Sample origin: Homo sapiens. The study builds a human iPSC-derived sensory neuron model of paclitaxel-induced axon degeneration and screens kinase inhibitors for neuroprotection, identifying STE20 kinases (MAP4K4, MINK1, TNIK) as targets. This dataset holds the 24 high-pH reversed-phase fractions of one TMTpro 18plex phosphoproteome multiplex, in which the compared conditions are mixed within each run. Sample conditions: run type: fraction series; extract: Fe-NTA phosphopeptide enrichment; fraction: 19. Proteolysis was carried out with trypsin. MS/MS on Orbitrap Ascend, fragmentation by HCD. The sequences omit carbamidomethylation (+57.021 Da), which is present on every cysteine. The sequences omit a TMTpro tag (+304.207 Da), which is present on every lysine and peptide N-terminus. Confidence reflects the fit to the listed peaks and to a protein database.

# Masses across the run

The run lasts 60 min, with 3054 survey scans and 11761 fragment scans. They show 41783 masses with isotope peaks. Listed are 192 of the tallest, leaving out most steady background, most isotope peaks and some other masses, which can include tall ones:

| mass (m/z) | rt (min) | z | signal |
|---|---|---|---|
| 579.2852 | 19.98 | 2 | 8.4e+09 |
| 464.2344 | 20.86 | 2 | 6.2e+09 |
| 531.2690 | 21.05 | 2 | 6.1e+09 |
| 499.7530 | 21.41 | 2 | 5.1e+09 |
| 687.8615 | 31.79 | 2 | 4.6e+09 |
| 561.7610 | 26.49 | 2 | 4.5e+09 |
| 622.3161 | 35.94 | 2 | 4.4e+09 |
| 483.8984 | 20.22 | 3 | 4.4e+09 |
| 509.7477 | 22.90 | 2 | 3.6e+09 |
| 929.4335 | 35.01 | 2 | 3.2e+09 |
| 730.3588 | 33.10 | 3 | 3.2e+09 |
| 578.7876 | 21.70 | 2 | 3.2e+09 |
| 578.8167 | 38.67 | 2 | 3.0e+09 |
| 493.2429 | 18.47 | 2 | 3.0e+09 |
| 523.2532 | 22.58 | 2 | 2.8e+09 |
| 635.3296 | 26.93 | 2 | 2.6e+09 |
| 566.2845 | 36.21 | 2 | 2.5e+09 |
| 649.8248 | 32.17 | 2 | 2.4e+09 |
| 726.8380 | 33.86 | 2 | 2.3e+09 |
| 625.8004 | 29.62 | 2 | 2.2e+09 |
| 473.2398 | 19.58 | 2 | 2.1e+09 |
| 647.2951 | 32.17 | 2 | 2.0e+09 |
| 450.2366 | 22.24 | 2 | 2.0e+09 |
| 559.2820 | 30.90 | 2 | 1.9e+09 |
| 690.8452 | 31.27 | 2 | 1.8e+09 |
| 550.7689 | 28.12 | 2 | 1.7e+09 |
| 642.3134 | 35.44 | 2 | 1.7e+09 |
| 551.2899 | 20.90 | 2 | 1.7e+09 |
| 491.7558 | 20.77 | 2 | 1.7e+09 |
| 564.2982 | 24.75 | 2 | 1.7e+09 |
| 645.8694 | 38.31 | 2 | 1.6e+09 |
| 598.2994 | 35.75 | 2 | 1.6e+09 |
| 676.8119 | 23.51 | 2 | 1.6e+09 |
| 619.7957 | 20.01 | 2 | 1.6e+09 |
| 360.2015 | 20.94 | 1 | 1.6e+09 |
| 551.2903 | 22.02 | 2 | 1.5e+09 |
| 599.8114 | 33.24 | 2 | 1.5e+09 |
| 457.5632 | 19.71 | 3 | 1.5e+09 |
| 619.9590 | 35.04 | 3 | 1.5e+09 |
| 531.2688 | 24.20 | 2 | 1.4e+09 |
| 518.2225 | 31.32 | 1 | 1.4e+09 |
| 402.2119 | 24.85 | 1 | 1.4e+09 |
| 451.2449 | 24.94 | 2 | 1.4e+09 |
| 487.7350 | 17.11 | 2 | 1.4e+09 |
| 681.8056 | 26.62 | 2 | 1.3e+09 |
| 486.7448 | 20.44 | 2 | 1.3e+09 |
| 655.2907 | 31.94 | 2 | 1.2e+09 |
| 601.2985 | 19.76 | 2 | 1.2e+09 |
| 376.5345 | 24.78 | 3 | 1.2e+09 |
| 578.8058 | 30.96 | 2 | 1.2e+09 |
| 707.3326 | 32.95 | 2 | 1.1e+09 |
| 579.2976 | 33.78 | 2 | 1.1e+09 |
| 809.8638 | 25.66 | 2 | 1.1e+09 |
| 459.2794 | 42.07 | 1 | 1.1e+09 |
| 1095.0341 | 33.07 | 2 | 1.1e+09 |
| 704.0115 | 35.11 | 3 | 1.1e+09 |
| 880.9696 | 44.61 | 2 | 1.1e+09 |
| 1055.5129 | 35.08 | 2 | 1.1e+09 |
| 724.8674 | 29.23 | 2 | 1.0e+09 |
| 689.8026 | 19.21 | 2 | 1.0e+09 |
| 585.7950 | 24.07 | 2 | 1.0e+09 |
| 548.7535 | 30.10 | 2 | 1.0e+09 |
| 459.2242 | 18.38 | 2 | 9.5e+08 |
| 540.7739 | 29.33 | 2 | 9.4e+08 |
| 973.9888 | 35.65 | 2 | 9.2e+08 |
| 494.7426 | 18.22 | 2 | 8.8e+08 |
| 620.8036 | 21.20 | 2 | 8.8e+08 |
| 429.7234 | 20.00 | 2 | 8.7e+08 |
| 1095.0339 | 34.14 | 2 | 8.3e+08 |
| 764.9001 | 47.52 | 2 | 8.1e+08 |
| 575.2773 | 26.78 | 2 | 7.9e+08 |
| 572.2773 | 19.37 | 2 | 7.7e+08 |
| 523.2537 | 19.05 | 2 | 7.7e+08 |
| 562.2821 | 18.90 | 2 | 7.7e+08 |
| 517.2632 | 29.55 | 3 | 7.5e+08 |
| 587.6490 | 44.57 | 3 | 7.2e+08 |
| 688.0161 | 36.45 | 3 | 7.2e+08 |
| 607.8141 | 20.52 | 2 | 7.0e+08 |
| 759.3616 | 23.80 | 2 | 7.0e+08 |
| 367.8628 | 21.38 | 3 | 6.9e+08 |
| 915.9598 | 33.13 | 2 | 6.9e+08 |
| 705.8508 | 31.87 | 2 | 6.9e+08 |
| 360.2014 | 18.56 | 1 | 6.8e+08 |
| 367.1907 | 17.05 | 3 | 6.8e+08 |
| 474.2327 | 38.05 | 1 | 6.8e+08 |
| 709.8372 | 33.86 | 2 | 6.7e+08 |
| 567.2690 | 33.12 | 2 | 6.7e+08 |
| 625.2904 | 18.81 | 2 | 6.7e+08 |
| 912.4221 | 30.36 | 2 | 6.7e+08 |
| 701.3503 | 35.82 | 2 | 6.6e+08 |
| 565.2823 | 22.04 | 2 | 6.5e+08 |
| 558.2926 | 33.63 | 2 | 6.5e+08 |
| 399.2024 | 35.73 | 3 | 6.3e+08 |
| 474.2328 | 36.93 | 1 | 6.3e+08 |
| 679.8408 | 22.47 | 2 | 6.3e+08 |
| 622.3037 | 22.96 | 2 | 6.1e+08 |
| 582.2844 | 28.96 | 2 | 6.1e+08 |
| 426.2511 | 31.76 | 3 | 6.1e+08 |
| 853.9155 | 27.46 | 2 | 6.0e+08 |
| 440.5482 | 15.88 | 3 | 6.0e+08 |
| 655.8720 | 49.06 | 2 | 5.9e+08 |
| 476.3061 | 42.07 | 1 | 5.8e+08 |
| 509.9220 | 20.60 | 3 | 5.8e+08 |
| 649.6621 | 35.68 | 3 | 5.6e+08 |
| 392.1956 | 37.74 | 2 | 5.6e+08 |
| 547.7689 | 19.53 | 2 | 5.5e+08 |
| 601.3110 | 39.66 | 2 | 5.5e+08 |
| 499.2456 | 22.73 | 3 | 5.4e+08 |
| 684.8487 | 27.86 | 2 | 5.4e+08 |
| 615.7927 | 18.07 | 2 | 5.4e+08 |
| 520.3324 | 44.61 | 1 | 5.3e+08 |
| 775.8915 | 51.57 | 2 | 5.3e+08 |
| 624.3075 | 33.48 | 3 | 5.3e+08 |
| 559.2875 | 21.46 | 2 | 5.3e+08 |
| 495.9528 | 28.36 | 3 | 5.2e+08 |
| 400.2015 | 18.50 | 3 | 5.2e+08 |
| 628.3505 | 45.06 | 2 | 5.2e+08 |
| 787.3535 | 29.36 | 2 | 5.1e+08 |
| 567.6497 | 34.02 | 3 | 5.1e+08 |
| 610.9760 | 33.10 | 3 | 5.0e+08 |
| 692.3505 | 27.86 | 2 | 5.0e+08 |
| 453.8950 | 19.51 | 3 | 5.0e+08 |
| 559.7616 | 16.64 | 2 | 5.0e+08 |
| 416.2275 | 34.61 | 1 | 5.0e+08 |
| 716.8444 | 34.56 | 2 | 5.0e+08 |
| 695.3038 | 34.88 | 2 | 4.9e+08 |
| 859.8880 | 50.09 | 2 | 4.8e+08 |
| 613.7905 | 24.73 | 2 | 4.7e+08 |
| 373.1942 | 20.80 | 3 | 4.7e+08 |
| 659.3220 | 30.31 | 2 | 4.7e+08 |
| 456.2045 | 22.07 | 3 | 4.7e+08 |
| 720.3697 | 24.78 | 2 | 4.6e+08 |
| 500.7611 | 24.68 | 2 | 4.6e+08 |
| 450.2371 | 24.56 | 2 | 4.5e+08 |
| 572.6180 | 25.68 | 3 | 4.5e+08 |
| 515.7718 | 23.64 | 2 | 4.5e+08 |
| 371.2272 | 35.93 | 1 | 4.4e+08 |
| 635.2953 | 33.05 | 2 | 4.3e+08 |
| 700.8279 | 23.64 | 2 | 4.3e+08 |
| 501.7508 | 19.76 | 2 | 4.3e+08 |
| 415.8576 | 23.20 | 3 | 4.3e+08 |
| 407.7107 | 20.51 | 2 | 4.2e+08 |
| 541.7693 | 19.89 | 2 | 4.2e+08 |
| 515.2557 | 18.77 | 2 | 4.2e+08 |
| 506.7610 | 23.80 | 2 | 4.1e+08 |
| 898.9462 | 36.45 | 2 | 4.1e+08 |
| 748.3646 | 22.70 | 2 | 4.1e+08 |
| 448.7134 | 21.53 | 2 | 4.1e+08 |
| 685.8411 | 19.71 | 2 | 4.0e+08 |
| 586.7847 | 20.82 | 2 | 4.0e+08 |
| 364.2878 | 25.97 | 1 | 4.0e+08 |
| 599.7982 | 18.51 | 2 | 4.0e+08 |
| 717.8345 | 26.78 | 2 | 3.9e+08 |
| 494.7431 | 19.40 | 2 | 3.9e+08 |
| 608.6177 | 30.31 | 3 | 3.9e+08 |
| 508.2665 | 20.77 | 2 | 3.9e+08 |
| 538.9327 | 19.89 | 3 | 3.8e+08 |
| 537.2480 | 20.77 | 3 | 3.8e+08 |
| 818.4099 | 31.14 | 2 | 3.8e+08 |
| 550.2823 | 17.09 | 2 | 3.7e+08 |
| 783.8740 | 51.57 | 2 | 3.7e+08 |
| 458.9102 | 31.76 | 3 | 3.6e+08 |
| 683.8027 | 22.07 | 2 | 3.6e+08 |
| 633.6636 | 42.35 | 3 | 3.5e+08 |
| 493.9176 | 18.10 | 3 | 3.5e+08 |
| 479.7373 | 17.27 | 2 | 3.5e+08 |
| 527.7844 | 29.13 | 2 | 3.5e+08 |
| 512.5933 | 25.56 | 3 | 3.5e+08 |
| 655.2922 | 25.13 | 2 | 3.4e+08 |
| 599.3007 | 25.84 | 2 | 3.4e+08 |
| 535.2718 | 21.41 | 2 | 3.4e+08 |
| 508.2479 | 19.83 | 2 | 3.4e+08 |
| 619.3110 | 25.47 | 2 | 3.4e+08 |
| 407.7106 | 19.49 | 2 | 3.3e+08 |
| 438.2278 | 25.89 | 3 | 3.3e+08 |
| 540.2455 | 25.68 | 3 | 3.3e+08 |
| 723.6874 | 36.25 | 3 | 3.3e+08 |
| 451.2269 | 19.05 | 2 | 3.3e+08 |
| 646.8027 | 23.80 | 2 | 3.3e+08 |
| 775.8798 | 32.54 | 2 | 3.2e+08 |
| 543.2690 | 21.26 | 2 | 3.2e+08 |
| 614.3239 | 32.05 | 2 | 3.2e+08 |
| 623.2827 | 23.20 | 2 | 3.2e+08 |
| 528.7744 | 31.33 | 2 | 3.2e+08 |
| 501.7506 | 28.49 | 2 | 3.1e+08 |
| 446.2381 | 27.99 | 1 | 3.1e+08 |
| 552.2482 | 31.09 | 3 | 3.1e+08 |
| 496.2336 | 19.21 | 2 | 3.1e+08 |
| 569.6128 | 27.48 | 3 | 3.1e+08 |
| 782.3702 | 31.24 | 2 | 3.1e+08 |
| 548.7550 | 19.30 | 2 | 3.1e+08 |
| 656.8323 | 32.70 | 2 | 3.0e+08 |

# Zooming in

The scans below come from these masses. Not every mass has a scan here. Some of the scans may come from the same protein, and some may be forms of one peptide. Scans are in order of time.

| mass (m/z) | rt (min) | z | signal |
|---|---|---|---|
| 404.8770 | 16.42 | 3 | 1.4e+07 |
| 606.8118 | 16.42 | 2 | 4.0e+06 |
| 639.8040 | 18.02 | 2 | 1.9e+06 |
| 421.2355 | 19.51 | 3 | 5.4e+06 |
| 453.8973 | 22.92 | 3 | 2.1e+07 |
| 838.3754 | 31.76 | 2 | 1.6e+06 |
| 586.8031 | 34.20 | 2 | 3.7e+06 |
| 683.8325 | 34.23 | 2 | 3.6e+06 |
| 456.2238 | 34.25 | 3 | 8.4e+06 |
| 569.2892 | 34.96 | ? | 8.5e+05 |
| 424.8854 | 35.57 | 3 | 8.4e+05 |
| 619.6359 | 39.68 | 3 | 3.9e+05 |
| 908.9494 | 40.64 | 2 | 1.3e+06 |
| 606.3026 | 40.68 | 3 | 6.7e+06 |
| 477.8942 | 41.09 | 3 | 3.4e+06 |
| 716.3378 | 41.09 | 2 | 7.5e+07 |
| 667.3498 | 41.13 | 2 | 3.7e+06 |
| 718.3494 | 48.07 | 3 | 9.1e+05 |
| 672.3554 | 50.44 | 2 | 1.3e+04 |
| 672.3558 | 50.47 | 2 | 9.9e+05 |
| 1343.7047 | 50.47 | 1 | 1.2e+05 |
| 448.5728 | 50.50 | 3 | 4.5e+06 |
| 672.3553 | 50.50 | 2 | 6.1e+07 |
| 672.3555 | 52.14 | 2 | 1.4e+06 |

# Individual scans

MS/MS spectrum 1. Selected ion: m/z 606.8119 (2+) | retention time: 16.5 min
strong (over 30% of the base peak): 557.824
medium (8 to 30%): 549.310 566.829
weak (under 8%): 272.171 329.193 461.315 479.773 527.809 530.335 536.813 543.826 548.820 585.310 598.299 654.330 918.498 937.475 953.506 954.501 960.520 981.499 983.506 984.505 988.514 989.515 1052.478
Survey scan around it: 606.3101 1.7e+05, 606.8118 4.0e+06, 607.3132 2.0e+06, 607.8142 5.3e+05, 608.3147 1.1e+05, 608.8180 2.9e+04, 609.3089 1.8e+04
Identified fragments:
| m/z | ion |
|---|---|
| 272.171 | y2 |
| 329.193 | y3 |
| 585.310 | y5 |
| 461.315 | b1 |
| 654.330 | y6-H3PO4 |
| 530.335 | b2-H3PO4 |
| 557.824 | precursor-H3PO4 2+ |
| 598.299 | precursor-NH3 2+ |
First choice: RS(ph)QQGPR
Confidence: 98%
Also possible: n/a

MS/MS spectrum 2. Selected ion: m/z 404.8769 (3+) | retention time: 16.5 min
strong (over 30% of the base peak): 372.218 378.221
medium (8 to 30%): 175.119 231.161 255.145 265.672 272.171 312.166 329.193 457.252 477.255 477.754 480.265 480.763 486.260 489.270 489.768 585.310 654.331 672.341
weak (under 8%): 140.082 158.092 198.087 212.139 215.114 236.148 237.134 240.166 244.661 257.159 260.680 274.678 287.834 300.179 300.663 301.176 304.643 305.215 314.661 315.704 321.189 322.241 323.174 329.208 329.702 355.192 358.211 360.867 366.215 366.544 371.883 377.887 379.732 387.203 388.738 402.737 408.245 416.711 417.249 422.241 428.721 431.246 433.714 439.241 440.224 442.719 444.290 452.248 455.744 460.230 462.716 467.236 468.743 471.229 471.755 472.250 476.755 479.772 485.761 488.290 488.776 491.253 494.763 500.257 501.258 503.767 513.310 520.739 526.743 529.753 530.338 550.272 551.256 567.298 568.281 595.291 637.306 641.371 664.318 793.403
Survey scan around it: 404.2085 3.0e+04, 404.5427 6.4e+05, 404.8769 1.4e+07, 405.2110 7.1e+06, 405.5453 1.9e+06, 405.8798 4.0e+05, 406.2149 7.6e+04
The same neutral mass as scan 1, at another charge and at about the same time. Recurring here: scan 1's y2, y3 and y5.
Identified fragments:
| m/z | ion |
|---|---|
| 175.119 | y1 |
| 272.171 | y2 |
| 329.193 | y3 |
| 457.252 | y4 |
| 585.310 | y5 |
| 231.161 | b1 2+ |
| 314.661 | b2 2+ |
| 442.719 | b4 2+ |
| 471.229 | b5 2+ |
| 158.092 | y1-NH3 |
| 255.145 | y2-NH3 |
| 312.166 | y3-NH3 |
| 439.241 | y4-H2O |
| 440.224 | y4-NH3 |
| 568.281 | y5-NH3 |
| 654.331 | y6-H3PO4 |
| 530.338 | b2-H3PO4 |
| 265.672 | b2-H3PO4 2+ |
| 329.702 | b3-H3PO4 2+ |
| 433.714 | b4-H2O 2+ |
| 422.241 | b5-H3PO4 2+ |
| 462.716 | b5-NH3 2+ |
| 372.218 | precursor-H3PO4 3+ |
| 305.215 | whole tag |
First choice: RS(ph)QQGPR
Confidence: 99%
Also possible: n/a

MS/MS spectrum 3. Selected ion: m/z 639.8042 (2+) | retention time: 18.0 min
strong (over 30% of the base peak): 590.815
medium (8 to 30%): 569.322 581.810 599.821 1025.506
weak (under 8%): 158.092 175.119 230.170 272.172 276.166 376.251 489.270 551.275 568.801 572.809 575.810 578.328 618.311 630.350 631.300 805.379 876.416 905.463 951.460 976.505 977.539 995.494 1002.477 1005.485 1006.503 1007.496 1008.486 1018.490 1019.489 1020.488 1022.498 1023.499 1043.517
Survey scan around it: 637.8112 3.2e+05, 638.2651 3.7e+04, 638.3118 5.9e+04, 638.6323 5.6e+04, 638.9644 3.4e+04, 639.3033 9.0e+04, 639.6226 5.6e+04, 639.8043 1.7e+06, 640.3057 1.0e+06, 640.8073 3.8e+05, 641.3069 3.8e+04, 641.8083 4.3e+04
Identified fragments:
| m/z | ion |
|---|---|
| 175.119 | y1 |
| 276.166 | y2 |
| 551.275 | y5 |
| 376.251 | b1 |
| 158.092 | y1-NH3 |
| 805.379 | y8-H3PO4 |
| 630.350 | b4-H3PO4 |
| 905.463 | b7-H3PO4 |
| 1006.503 | b8-H3PO4 |
| 590.815 | precursor-H3PO4 2+ |
| 631.300 | precursor-NH3 2+ |
First choice: AQGS(ph)TSSTR
Confidence: 90%
Also possible: n/a

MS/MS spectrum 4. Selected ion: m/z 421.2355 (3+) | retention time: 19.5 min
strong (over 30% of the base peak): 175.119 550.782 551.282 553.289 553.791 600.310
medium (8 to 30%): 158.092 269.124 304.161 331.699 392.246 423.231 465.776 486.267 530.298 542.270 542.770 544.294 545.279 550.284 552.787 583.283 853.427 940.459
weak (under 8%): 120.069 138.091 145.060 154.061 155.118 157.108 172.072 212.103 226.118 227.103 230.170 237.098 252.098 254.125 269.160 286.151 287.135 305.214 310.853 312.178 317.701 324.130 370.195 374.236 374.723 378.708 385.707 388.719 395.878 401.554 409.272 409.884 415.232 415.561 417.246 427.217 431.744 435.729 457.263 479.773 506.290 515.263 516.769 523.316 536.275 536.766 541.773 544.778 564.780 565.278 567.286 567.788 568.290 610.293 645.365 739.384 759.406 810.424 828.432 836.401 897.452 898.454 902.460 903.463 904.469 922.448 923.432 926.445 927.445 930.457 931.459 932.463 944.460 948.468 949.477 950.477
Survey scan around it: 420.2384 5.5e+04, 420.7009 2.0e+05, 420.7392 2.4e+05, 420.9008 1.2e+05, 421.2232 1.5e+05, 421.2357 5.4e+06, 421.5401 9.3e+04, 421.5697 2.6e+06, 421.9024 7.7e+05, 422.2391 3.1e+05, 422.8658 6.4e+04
Identified fragments:
| m/z | ion |
|---|---|
| 175.119 | y1 |
| 304.161 | y2 |
| 417.246 | y3 |
| 486.267 | y4 |
| 600.310 | y5 |
| 378.708 | y6 2+ |
| 435.729 | y7 2+ |
| 392.246 | b1 |
| 506.290 | b2 |
| 331.699 | b3 2+ |
| 388.719 | b4 2+ |
| 423.231 | b5 2+ |
| 479.773 | b6 2+ |
| 544.294 | b7 2+ |
| 157.108 | y1-H2O |
| 158.092 | y1-NH3 |
| 286.151 | y2-H2O |
| 287.135 | y2-NH3 |
| 583.283 | y5-NH3 |
| 739.384 | y6-NH3 |
| 370.195 | y6-NH3 2+ |
| 853.427 | y7-NH3 |
| 427.217 | y7-NH3 2+ |
| 645.365 | b3-NH3 |
| 759.406 | b4-NH3 |
| 828.432 | b5-NH3 |
| 415.232 | precursor-H2O 3+ |
| 415.561 | precursor-NH3 3+ |
| 305.214 | whole tag |
First choice: SNRNS(-h2o)IER
Confidence: 90%
Also possible: n/a

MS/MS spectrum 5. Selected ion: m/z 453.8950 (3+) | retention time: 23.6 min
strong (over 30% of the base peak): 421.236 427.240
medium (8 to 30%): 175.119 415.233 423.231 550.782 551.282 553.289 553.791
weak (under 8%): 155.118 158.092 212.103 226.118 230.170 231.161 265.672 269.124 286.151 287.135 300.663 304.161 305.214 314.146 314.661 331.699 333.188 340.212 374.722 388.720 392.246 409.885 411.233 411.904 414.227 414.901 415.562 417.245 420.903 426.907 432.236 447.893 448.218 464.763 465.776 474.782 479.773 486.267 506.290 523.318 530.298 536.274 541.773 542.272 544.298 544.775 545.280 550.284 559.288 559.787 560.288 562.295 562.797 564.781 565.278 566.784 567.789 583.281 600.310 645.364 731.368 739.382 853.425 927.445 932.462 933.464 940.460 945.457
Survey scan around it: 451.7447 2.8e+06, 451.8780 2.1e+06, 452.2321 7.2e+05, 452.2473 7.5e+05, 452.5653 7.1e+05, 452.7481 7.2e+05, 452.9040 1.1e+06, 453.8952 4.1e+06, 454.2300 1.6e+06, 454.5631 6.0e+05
Relative to scan 4, this peptide measures about 97.98 Da heavier. The peaks in common include scan 4's b1, b2, b3 2+, b4 2+, y1, y2 and y3.
Identified fragments:
| m/z | ion |
|---|---|
| 175.119 | y1 |
| 304.161 | y2 |
| 417.245 | y3 |
| 392.246 | b1 |
| 506.290 | b2 |
| 331.699 | b3 2+ |
| 388.720 | b4 2+ |
| 158.092 | y1-NH3 |
| 286.151 | y2-H2O |
| 287.135 | y2-NH3 |
| 486.267 | y4-H3PO4 |
| 600.310 | y5-H3PO4 |
| 645.364 | b3-NH3 |
| 423.231 | b5-H3PO4 2+ |
| 479.773 | b6-H3PO4 2+ |
| 544.298 | b7-H3PO4 2+ |
| 421.236 | precursor-H3PO4 3+ |
| 447.893 | precursor-H2O 3+ |
| 448.218 | precursor-NH3 3+ |
| 305.214 | whole tag |
First choice: SNRNS(ph)IER
Confidence: 99%
Also possible: n/a

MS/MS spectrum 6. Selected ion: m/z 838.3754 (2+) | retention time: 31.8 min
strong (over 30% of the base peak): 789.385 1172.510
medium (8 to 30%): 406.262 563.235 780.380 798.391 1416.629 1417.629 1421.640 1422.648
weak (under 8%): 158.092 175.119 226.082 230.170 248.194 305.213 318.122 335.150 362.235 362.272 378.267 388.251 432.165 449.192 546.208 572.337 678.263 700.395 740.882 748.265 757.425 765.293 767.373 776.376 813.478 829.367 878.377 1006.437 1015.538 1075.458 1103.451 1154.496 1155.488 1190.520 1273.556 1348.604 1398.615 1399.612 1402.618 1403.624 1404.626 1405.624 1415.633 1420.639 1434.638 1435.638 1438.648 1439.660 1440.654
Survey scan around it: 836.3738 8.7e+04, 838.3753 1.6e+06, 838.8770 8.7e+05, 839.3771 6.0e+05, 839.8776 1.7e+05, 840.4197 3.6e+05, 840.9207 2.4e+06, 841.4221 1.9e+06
Identified fragments:
| m/z | ion |
|---|---|
| 175.119 | y1 |
| 335.150 | y2 |
| 449.192 | y3 |
| 563.235 | y4 |
| 678.263 | y5 |
| 765.293 | y6 |
| 878.377 | y7 |
| 1006.437 | y8 |
| 406.262 | b1 |
| 158.092 | y1-NH3 |
| 318.122 | y2-NH3 |
| 432.165 | y3-NH3 |
| 546.208 | y4-NH3 |
| 748.265 | y6-NH3 |
| 1075.458 | y9-H3PO4 |
| 1172.510 | y10-H3PO4 |
| 572.337 | b3-H3PO4 |
| 700.395 | b4-H3PO4 |
| 813.478 | b5-H3PO4 |
| 1015.538 | b7-H3PO4 |
| 378.267 | a1 |
| 789.385 | precursor-H3PO4 2+ |
| 829.367 | precursor-H2O 2+ |
| 305.213 | whole tag |
First choice: TPS(ph)QLSDNNCR
Confidence: 90%
Also possible: T(ph)PSQLSDNNCR - 5%
The fragments leave the site open.

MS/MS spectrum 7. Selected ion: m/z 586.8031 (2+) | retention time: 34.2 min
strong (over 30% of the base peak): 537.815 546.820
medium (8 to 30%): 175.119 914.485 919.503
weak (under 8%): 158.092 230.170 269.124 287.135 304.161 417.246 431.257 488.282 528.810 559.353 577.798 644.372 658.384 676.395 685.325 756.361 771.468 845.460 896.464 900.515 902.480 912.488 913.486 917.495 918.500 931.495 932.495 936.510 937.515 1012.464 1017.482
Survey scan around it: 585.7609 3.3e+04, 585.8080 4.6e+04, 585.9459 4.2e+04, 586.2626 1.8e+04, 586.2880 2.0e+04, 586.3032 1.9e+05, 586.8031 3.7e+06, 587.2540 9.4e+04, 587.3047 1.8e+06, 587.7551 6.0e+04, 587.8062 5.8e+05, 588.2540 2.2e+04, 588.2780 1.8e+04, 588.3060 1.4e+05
Identified fragments:
| m/z | ion |
|---|---|
| 175.119 | y1 |
| 304.161 | y2 |
| 417.246 | y3 |
| 756.361 | b4 |
| 158.092 | y1-NH3 |
| 287.135 | y2-NH3 |
| 658.384 | b4-H3PO4 |
| 771.468 | b5-H3PO4 |
| 900.515 | b6-H3PO4 |
| 537.815 | precursor-H3PO4 2+ |
| 577.798 | precursor-H2O 2+ |
First choice: GNLS(ph)LER
Confidence: 55%
Also possible: n/a

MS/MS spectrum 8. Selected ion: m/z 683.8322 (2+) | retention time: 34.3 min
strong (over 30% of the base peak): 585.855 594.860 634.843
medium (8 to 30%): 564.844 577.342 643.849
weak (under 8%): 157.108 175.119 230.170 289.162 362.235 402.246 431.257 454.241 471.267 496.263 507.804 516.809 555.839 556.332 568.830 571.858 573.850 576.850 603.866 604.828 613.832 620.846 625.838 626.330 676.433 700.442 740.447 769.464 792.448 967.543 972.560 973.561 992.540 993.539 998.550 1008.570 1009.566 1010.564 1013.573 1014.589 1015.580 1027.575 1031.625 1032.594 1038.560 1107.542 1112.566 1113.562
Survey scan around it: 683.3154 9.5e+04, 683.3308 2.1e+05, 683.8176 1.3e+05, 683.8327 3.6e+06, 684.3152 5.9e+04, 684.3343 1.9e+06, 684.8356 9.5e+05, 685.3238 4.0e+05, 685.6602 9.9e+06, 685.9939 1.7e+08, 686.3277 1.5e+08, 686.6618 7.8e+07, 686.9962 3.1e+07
Identified fragments:
| m/z | ion |
|---|---|
| 175.119 | y1 |
| 289.162 | y2 |
| 402.246 | y3 |
| 362.235 | b1 |
| 157.108 | y1-H2O |
| 471.267 | y4-H3PO4 |
| 740.447 | y6-H3PO4 |
| 431.257 | b2-H3PO4 |
| 700.442 | b4-H3PO4 |
| 634.843 | precursor-H3PO4 2+ |
First choice: GS(ph)LRS(ph)LNR
Confidence: 99%
Also possible: n/a

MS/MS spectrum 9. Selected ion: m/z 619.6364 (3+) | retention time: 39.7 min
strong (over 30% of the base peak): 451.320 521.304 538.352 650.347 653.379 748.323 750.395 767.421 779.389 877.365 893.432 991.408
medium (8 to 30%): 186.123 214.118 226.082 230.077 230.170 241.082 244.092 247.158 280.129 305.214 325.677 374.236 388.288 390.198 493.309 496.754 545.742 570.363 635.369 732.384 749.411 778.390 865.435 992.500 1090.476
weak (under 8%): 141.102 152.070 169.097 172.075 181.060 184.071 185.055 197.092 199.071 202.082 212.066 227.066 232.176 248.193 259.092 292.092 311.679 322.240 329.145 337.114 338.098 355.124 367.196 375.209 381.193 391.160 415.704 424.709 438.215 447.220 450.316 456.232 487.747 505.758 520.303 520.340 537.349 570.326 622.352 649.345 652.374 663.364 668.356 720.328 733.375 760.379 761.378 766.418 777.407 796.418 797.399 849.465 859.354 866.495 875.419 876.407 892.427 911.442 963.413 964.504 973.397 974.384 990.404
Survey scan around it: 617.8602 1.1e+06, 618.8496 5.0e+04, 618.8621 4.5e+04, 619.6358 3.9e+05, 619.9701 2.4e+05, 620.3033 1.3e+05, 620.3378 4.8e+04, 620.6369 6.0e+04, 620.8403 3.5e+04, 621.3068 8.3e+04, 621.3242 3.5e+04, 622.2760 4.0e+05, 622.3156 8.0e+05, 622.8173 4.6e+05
Identified fragments:
| m/z | ion |
|---|---|
| 451.320 | y1 |
| 538.352 | y2 |
| 653.379 | y3 |
| 767.421 | y4 |
| 866.495 | y5 |
| 748.323 | b3 |
| 877.365 | b4 |
| 991.408 | b5 |
| 1090.476 | b6 |
| 520.340 | y2-H2O |
| 635.369 | y3-H2O |
| 749.411 | y4-H2O |
| 750.395 | y4-NH3 |
| 375.209 | y4-H2O 2+ |
| 849.465 | y5-NH3 |
| 521.304 | b2-H3PO4 |
| 650.347 | b3-H3PO4 |
| 779.389 | b4-H3PO4 |
| 859.354 | b4-H2O |
| 893.432 | b5-H3PO4 |
| 973.397 | b5-H2O |
| 974.384 | b5-NH3 |
| 992.500 | b6-H3PO4 |
| 720.328 | a3 |
| 963.413 | a5 |
| 186.123 | internal NV-CO |
| 202.082 | internal ND-CO |
| 214.118 | internal NV |
| 226.082 | internal EN-H2O |
| 230.077 | internal ND |
| 241.082 | internal EE-H2O |
| 244.092 | internal EN |
| 259.092 | internal EE |
| 329.145 | internal VND |
| 305.214 | whole tag |
First choice: S(ph)FEENVNDSK
Confidence: 99%
Also possible: n/a

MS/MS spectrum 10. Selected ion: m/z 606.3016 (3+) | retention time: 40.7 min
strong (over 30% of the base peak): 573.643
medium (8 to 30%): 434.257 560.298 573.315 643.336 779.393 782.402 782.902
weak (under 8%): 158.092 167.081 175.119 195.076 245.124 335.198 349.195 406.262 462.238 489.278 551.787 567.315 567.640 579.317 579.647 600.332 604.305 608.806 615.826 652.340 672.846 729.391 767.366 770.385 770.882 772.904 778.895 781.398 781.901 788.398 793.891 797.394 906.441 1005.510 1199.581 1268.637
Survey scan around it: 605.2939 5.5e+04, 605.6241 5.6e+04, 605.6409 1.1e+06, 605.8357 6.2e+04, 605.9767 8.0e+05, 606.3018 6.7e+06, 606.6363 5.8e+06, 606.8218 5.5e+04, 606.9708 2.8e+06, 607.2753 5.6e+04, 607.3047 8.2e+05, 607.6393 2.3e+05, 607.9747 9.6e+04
Identified fragments:
| m/z | ion |
|---|---|
| 175.119 | y1 |
| 489.278 | y4 |
| 604.305 | y5 |
| 767.366 | y6 |
| 462.238 | y7 2+ |
| 560.298 | y9 2+ |
| 434.257 | b1 |
| 158.092 | y1-NH3 |
| 245.124 | y2-NH3 |
| 906.441 | y7-NH3 |
| 1005.510 | y8-NH3 |
| 551.787 | y9-NH3 2+ |
| 643.336 | y11-H3PO4 2+ |
| 600.332 | b3-H3PO4 |
| 615.826 | b8-H3PO4 2+ |
| 672.846 | b9-H3PO4 2+ |
| 729.391 | b10-H3PO4 2+ |
| 772.904 | b11-H3PO4 2+ |
| 406.262 | a1 |
| 573.643 | precursor-H3PO4 3+ |
First choice: EPS(ph)PVRYDNLSR
Confidence: 99%
Also possible: n/a

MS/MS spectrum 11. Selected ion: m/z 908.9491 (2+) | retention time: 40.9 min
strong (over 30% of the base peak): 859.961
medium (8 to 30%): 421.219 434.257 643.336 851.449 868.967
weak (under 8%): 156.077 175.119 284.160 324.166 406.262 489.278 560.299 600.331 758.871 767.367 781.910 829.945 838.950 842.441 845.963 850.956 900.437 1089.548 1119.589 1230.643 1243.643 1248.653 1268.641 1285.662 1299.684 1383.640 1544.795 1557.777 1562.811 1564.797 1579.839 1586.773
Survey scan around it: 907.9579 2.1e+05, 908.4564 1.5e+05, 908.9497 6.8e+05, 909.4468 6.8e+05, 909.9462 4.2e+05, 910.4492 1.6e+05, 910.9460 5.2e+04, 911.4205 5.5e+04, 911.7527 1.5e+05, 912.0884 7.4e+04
Same neutral mass as scan 10, at another charge and at about the same time. Shared peaks include scan 10's b1, y1, y4, y6 and y9 2+.
Identified fragments:
| m/z | ion |
|---|---|
| 175.119 | y1 |
| 489.278 | y4 |
| 767.367 | y6 |
| 1119.589 | y9 |
| 560.299 | y9 2+ |
| 1383.640 | y11 |
| 434.257 | b1 |
| 1285.662 | y11-H3PO4 |
| 643.336 | y11-H3PO4 2+ |
| 600.331 | b3-H3PO4 |
| 1230.643 | b8-H3PO4 |
| 1544.795 | b11-H3PO4 |
| 406.262 | a1 |
| 859.961 | precursor-H3PO4 2+ |
| 900.437 | precursor-NH3 2+ |
First choice: EPS(ph)PVRYDNLSR
Confidence: 90%
Also possible: n/a

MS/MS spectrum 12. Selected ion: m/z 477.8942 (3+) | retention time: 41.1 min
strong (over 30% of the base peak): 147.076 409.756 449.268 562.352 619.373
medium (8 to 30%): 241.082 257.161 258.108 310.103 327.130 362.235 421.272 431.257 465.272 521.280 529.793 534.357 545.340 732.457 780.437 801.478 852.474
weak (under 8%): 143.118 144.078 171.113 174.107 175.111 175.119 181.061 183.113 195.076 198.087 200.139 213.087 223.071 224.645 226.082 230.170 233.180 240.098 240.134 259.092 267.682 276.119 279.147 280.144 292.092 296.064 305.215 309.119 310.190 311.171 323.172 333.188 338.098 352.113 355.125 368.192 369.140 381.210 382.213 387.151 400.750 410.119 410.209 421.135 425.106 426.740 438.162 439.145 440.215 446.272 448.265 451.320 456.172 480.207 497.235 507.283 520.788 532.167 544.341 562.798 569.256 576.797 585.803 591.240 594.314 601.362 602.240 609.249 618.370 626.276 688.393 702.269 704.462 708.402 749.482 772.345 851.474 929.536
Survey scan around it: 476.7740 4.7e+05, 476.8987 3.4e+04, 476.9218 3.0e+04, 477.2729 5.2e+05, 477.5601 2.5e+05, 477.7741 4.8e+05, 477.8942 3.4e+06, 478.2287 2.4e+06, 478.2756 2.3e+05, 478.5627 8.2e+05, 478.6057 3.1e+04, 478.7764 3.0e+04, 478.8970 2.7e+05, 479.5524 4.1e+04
Identified fragments:
| m/z | ion |
|---|---|
| 147.076 | y1 |
| 276.119 | y2 |
| 362.235 | b1 |
| 449.268 | b2 |
| 562.352 | b3 |
| 619.373 | b4 |
| 732.457 | b5 |
| 258.108 | y2-H2O |
| 259.092 | y2-NH3 |
| 387.151 | y3-H2O |
| 602.240 | y5-H3PO4 |
| 772.345 | y7-H3PO4 |
| 431.257 | b2-H2O |
| 544.341 | b3-H2O |
| 601.362 | b4-H2O |
| 801.478 | b6-H3PO4 |
| 929.536 | b7-H3PO4 |
| 421.272 | a2 |
| 534.357 | a3 |
| 704.462 | a5 |
| 143.118 | internal LG-CO |
| 171.113 | internal LG |
| 296.064 | internal S(ph)Q |
| 425.106 | internal S(ph)QE |
| 305.215 | whole tag |
First choice: GSLGIS(ph)QEEQ
Confidence: 99%
Also possible: n/a

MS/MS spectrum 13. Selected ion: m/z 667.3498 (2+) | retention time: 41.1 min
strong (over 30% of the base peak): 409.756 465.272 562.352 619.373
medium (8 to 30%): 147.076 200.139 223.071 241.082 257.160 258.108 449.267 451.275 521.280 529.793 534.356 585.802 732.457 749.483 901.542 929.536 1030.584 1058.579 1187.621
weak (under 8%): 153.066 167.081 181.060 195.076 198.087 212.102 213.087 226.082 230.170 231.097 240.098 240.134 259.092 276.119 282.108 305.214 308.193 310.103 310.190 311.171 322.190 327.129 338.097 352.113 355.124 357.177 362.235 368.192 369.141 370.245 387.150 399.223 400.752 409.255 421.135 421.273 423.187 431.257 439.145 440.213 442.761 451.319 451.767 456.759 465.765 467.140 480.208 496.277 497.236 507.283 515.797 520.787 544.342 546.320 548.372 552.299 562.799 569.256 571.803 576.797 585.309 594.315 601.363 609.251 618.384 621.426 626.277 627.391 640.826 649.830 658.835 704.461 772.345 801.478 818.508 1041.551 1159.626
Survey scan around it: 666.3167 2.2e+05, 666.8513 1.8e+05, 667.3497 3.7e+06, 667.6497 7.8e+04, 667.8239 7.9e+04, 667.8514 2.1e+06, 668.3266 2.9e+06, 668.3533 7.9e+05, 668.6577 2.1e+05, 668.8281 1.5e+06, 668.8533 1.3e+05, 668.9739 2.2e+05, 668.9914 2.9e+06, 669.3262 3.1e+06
Compared with scan 12, this peptide measures about 97.98 Da lighter. Shared peaks include scan 12's b1, b2, b3, b4, b5, y1 and y2.
Identified fragments:
| m/z | ion |
|---|---|
| 147.076 | y1 |
| 276.119 | y2 |
| 772.345 | y7 |
| 362.235 | b1 |
| 449.267 | b2 |
| 562.352 | b3 |
| 619.373 | b4 |
| 732.457 | b5 |
| 801.478 | b6 |
| 929.536 | b7 |
| 1058.579 | b8 |
| 1187.621 | b9 |
| 258.108 | y2-H2O |
| 259.092 | y2-NH3 |
| 387.150 | y3-H2O |
| 431.257 | b2-H2O |
| 544.342 | b3-H2O |
| 601.363 | b4-H2O |
| 1041.551 | b8-NH3 |
| 421.273 | a2 |
| 534.356 | a3 |
| 704.461 | a5 |
| 901.542 | a7 |
| 1030.584 | a8 |
| 1159.626 | a9 |
| 658.835 | precursor-NH3 2+ |
| 198.087 | internal S(-h2o)Q |
| 240.134 | internal GIS(-h2o) |
| 311.171 | internal IS(-h2o)Q |
| 327.129 | internal S(-h2o)QE |
| 368.192 | internal GIS(-h2o)Q |
| 440.213 | internal IS(-h2o)QE |
| 305.214 | whole tag |
First choice: GSLGIS(-h2o)QEEQ
Confidence: 90%
Also possible: n/a

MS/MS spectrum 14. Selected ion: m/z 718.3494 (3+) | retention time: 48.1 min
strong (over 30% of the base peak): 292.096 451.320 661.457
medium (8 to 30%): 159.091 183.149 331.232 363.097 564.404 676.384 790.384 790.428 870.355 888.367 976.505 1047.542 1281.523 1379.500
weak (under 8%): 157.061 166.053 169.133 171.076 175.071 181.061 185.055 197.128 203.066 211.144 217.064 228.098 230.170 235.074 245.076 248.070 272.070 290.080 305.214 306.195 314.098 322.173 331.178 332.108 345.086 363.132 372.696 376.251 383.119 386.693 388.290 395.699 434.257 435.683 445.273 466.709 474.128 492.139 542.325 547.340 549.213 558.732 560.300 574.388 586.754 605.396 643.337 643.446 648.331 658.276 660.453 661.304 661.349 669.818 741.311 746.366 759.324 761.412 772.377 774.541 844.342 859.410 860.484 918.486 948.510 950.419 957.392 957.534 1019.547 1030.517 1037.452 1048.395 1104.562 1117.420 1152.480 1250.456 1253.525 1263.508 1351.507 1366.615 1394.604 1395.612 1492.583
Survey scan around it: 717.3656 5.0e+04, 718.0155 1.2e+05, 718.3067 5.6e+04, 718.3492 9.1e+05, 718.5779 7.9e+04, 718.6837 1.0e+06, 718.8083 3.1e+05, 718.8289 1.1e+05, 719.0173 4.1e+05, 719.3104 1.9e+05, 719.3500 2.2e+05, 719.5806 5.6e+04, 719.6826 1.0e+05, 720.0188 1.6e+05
Identified fragments:
| m/z | ion |
|---|---|
| 451.320 | y1 |
| 564.404 | y2 |
| 661.457 | y3 |
| 331.232 | y3 2+ |
| 774.541 | y4 |
| 376.251 | b1 |
| 658.276 | b3 |
| 759.324 | b4 |
| 888.367 | b5 |
| 1048.395 | b6 |
| 1250.456 | b8 |
| 1379.500 | b9 |
| 1492.583 | b10 |
| 643.446 | y3-H2O |
| 445.273 | b2-H3PO4 |
| 560.300 | b3-H3PO4 |
| 661.349 | b4-H3PO4 |
| 741.311 | b4-H2O |
| 790.384 | b5-H3PO4 |
| 870.355 | b5-H2O |
| 950.419 | b6-H3PO4 |
| 1037.452 | b7-H3PO4 |
| 1117.420 | b7-H2O |
| 1152.480 | b8-H3PO4 |
| 1281.523 | b9-H3PO4 |
| 1394.604 | b10-H3PO4 |
| 1351.507 | a9 |
| 175.071 | internal SD-CO |
| 183.149 | internal IP-CO |
| 185.055 | internal SD-H2O |
| 203.066 | internal SD |
| 211.144 | internal IP |
| 245.076 | internal DE |
| 248.070 | internal CS |
| 272.070 | internal EC-H2O |
| 290.080 | internal EC |
| 314.098 | internal SDE-H2O |
| 332.108 | internal SDE |
| 345.086 | internal CSD-H2O |
| 363.097 | internal CSD |
| 492.139 | internal ECSD |
| 305.214 | whole tag |
| 1395.612 | b10-H3PO4 isotope |
First choice: AS(ph)DTECSDEIPLK
Confidence: 99%
Also possible: n/a

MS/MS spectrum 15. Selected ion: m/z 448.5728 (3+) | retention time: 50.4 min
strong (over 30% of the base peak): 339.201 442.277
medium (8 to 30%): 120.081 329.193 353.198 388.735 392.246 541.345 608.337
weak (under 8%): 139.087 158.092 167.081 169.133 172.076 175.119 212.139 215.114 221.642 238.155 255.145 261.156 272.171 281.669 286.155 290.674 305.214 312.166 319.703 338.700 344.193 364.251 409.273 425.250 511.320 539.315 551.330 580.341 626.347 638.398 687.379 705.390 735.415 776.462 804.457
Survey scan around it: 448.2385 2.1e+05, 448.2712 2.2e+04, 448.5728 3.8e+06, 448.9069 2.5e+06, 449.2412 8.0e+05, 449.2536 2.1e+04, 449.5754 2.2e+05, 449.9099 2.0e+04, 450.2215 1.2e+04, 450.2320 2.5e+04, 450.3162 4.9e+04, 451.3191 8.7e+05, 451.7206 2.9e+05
Identified fragments:
| m/z | ion |
|---|---|
| 175.119 | y1 |
| 272.171 | y2 |
| 329.193 | y3 |
| 442.277 | y4 |
| 221.642 | y4 2+ |
| 541.345 | y5 |
| 638.398 | y6 |
| 319.703 | y6 2+ |
| 392.246 | b1 |
| 539.315 | b2 |
| 158.092 | y1-NH3 |
| 255.145 | y2-NH3 |
| 312.166 | y3-NH3 |
| 425.250 | y4-NH3 |
| 608.337 | b3-H3PO4 |
| 705.390 | b4-H3PO4 |
| 804.457 | b5-H3PO4 |
| 364.251 | a1 |
| 511.320 | a2 |
| 120.081 | immonium F |
| 305.214 | whole tag |
First choice: SFS(ph)PVLGPR
Confidence: 99%
Also possible: n/a

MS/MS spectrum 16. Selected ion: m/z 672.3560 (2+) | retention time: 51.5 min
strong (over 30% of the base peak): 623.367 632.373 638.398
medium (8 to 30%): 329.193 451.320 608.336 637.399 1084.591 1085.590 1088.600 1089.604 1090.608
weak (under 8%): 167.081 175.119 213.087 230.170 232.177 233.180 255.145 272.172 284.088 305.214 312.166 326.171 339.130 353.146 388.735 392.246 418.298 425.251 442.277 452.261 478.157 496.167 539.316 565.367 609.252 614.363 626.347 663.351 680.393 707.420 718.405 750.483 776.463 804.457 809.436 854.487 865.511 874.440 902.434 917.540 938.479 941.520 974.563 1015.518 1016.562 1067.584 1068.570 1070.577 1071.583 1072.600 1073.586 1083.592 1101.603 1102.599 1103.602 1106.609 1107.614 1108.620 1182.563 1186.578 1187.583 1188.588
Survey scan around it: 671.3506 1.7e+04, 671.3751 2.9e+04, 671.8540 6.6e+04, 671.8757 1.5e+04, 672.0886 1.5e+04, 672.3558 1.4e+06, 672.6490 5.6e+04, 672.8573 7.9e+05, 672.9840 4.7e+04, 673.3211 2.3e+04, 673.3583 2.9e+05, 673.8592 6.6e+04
Same neutral mass as scan 15, in a different charge state. Shared peaks include that scan's b1, b2, y1, y2, y3, y4 and y6.
Identified fragments:
| m/z | ion |
|---|---|
| 175.119 | y1 |
| 272.172 | y2 |
| 329.193 | y3 |
| 442.277 | y4 |
| 638.398 | y6 |
| 392.246 | b1 |
| 539.316 | b2 |
| 902.434 | b5 |
| 1015.518 | b6 |
| 255.145 | y2-NH3 |
| 312.166 | y3-NH3 |
| 425.251 | y4-NH3 |
| 707.420 | y7-H3PO4 |
| 854.487 | y8-H3PO4 |
| 608.336 | b3-H3PO4 |
| 804.457 | b5-H3PO4 |
| 917.540 | b6-H3PO4 |
| 974.563 | b7-H3PO4 |
| 874.440 | a5 |
| 623.367 | precursor-H3PO4 2+ |
| 663.351 | precursor-H2O 2+ |
| 305.214 | whole tag |
First choice: SFS(ph)PVLGPR
Confidence: 99%
Also possible: n/a

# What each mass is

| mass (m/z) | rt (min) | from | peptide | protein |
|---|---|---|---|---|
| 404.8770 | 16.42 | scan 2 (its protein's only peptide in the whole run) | RS(ph)QQGPR | EIF4G1 (rests on one peptide) |
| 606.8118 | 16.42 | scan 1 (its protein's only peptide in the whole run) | RS(ph)QQGPR | EIF4G1 (rests on one peptide) |
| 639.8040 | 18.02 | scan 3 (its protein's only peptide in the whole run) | AQGS(ph)TSSTR | SIRPA (rests on one peptide) |
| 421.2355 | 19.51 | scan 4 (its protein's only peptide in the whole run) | SNRNS(-h2o)IER | PNISR (rests on one peptide) |
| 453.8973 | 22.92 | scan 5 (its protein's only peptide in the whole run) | SNRNS(ph)IER | PNISR (rests on one peptide) |
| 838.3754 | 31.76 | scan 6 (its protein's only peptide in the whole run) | TPS(ph)QLSDNNCR (site uncertain) | VPS26B (rests on one peptide) |
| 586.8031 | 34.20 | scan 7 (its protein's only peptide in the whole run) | GNLS(ph)LER (uncertain) | LAMB4, if the peptide is right (rests on one peptide) |
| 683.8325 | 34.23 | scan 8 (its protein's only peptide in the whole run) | GS(ph)LRS(ph)LNR | CHL1 (rests on one peptide) |
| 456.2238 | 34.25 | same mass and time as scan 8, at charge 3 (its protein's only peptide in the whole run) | GS(ph)LRS(ph)LNR | CHL1 (rests on one peptide) |
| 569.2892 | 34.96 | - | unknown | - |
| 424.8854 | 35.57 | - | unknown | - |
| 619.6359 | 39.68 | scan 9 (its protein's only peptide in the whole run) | S(ph)FEENVNDSK | ZFYVE16 (rests on one peptide) |
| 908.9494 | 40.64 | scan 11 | EPS(ph)PVRYDNLSR | ZDHHC8 (or a close relative) |
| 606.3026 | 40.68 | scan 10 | EPS(ph)PVRYDNLSR | ZDHHC8 (or a close relative) |
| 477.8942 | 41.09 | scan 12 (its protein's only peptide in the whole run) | GSLGIS(ph)QEEQ | SPG21 (rests on one peptide) |
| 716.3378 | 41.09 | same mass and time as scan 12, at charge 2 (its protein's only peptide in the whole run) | GSLGIS(ph)QEEQ | SPG21 (rests on one peptide) |
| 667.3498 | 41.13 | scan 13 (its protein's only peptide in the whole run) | GSLGIS(-h2o)QEEQ | SPG21 (rests on one peptide) |
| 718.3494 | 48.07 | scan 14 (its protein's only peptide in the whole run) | AS(ph)DTECSDEIPLK | GRAMD4 (rests on one peptide) |
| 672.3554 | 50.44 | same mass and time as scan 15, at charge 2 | SFS(ph)PVLGPR | ZDHHC8 |
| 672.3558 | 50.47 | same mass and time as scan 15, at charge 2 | SFS(ph)PVLGPR | ZDHHC8 |
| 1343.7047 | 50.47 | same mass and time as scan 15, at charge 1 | SFS(ph)PVLGPR | ZDHHC8 |
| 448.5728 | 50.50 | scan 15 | SFS(ph)PVLGPR | ZDHHC8 |
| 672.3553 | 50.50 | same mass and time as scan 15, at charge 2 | SFS(ph)PVLGPR | ZDHHC8 |
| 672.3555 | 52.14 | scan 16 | SFS(ph)PVLGPR | ZDHHC8 |

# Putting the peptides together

- Scans 10, 11, 15 and 16: 2 peptides of Palmitoyltransferase ZDHHC8 (ZDHHC8, Q9ULC8). These scans cover residues 524-532 and 535-546 of its 765 residues. 1 of the peptides could also come from a close relative.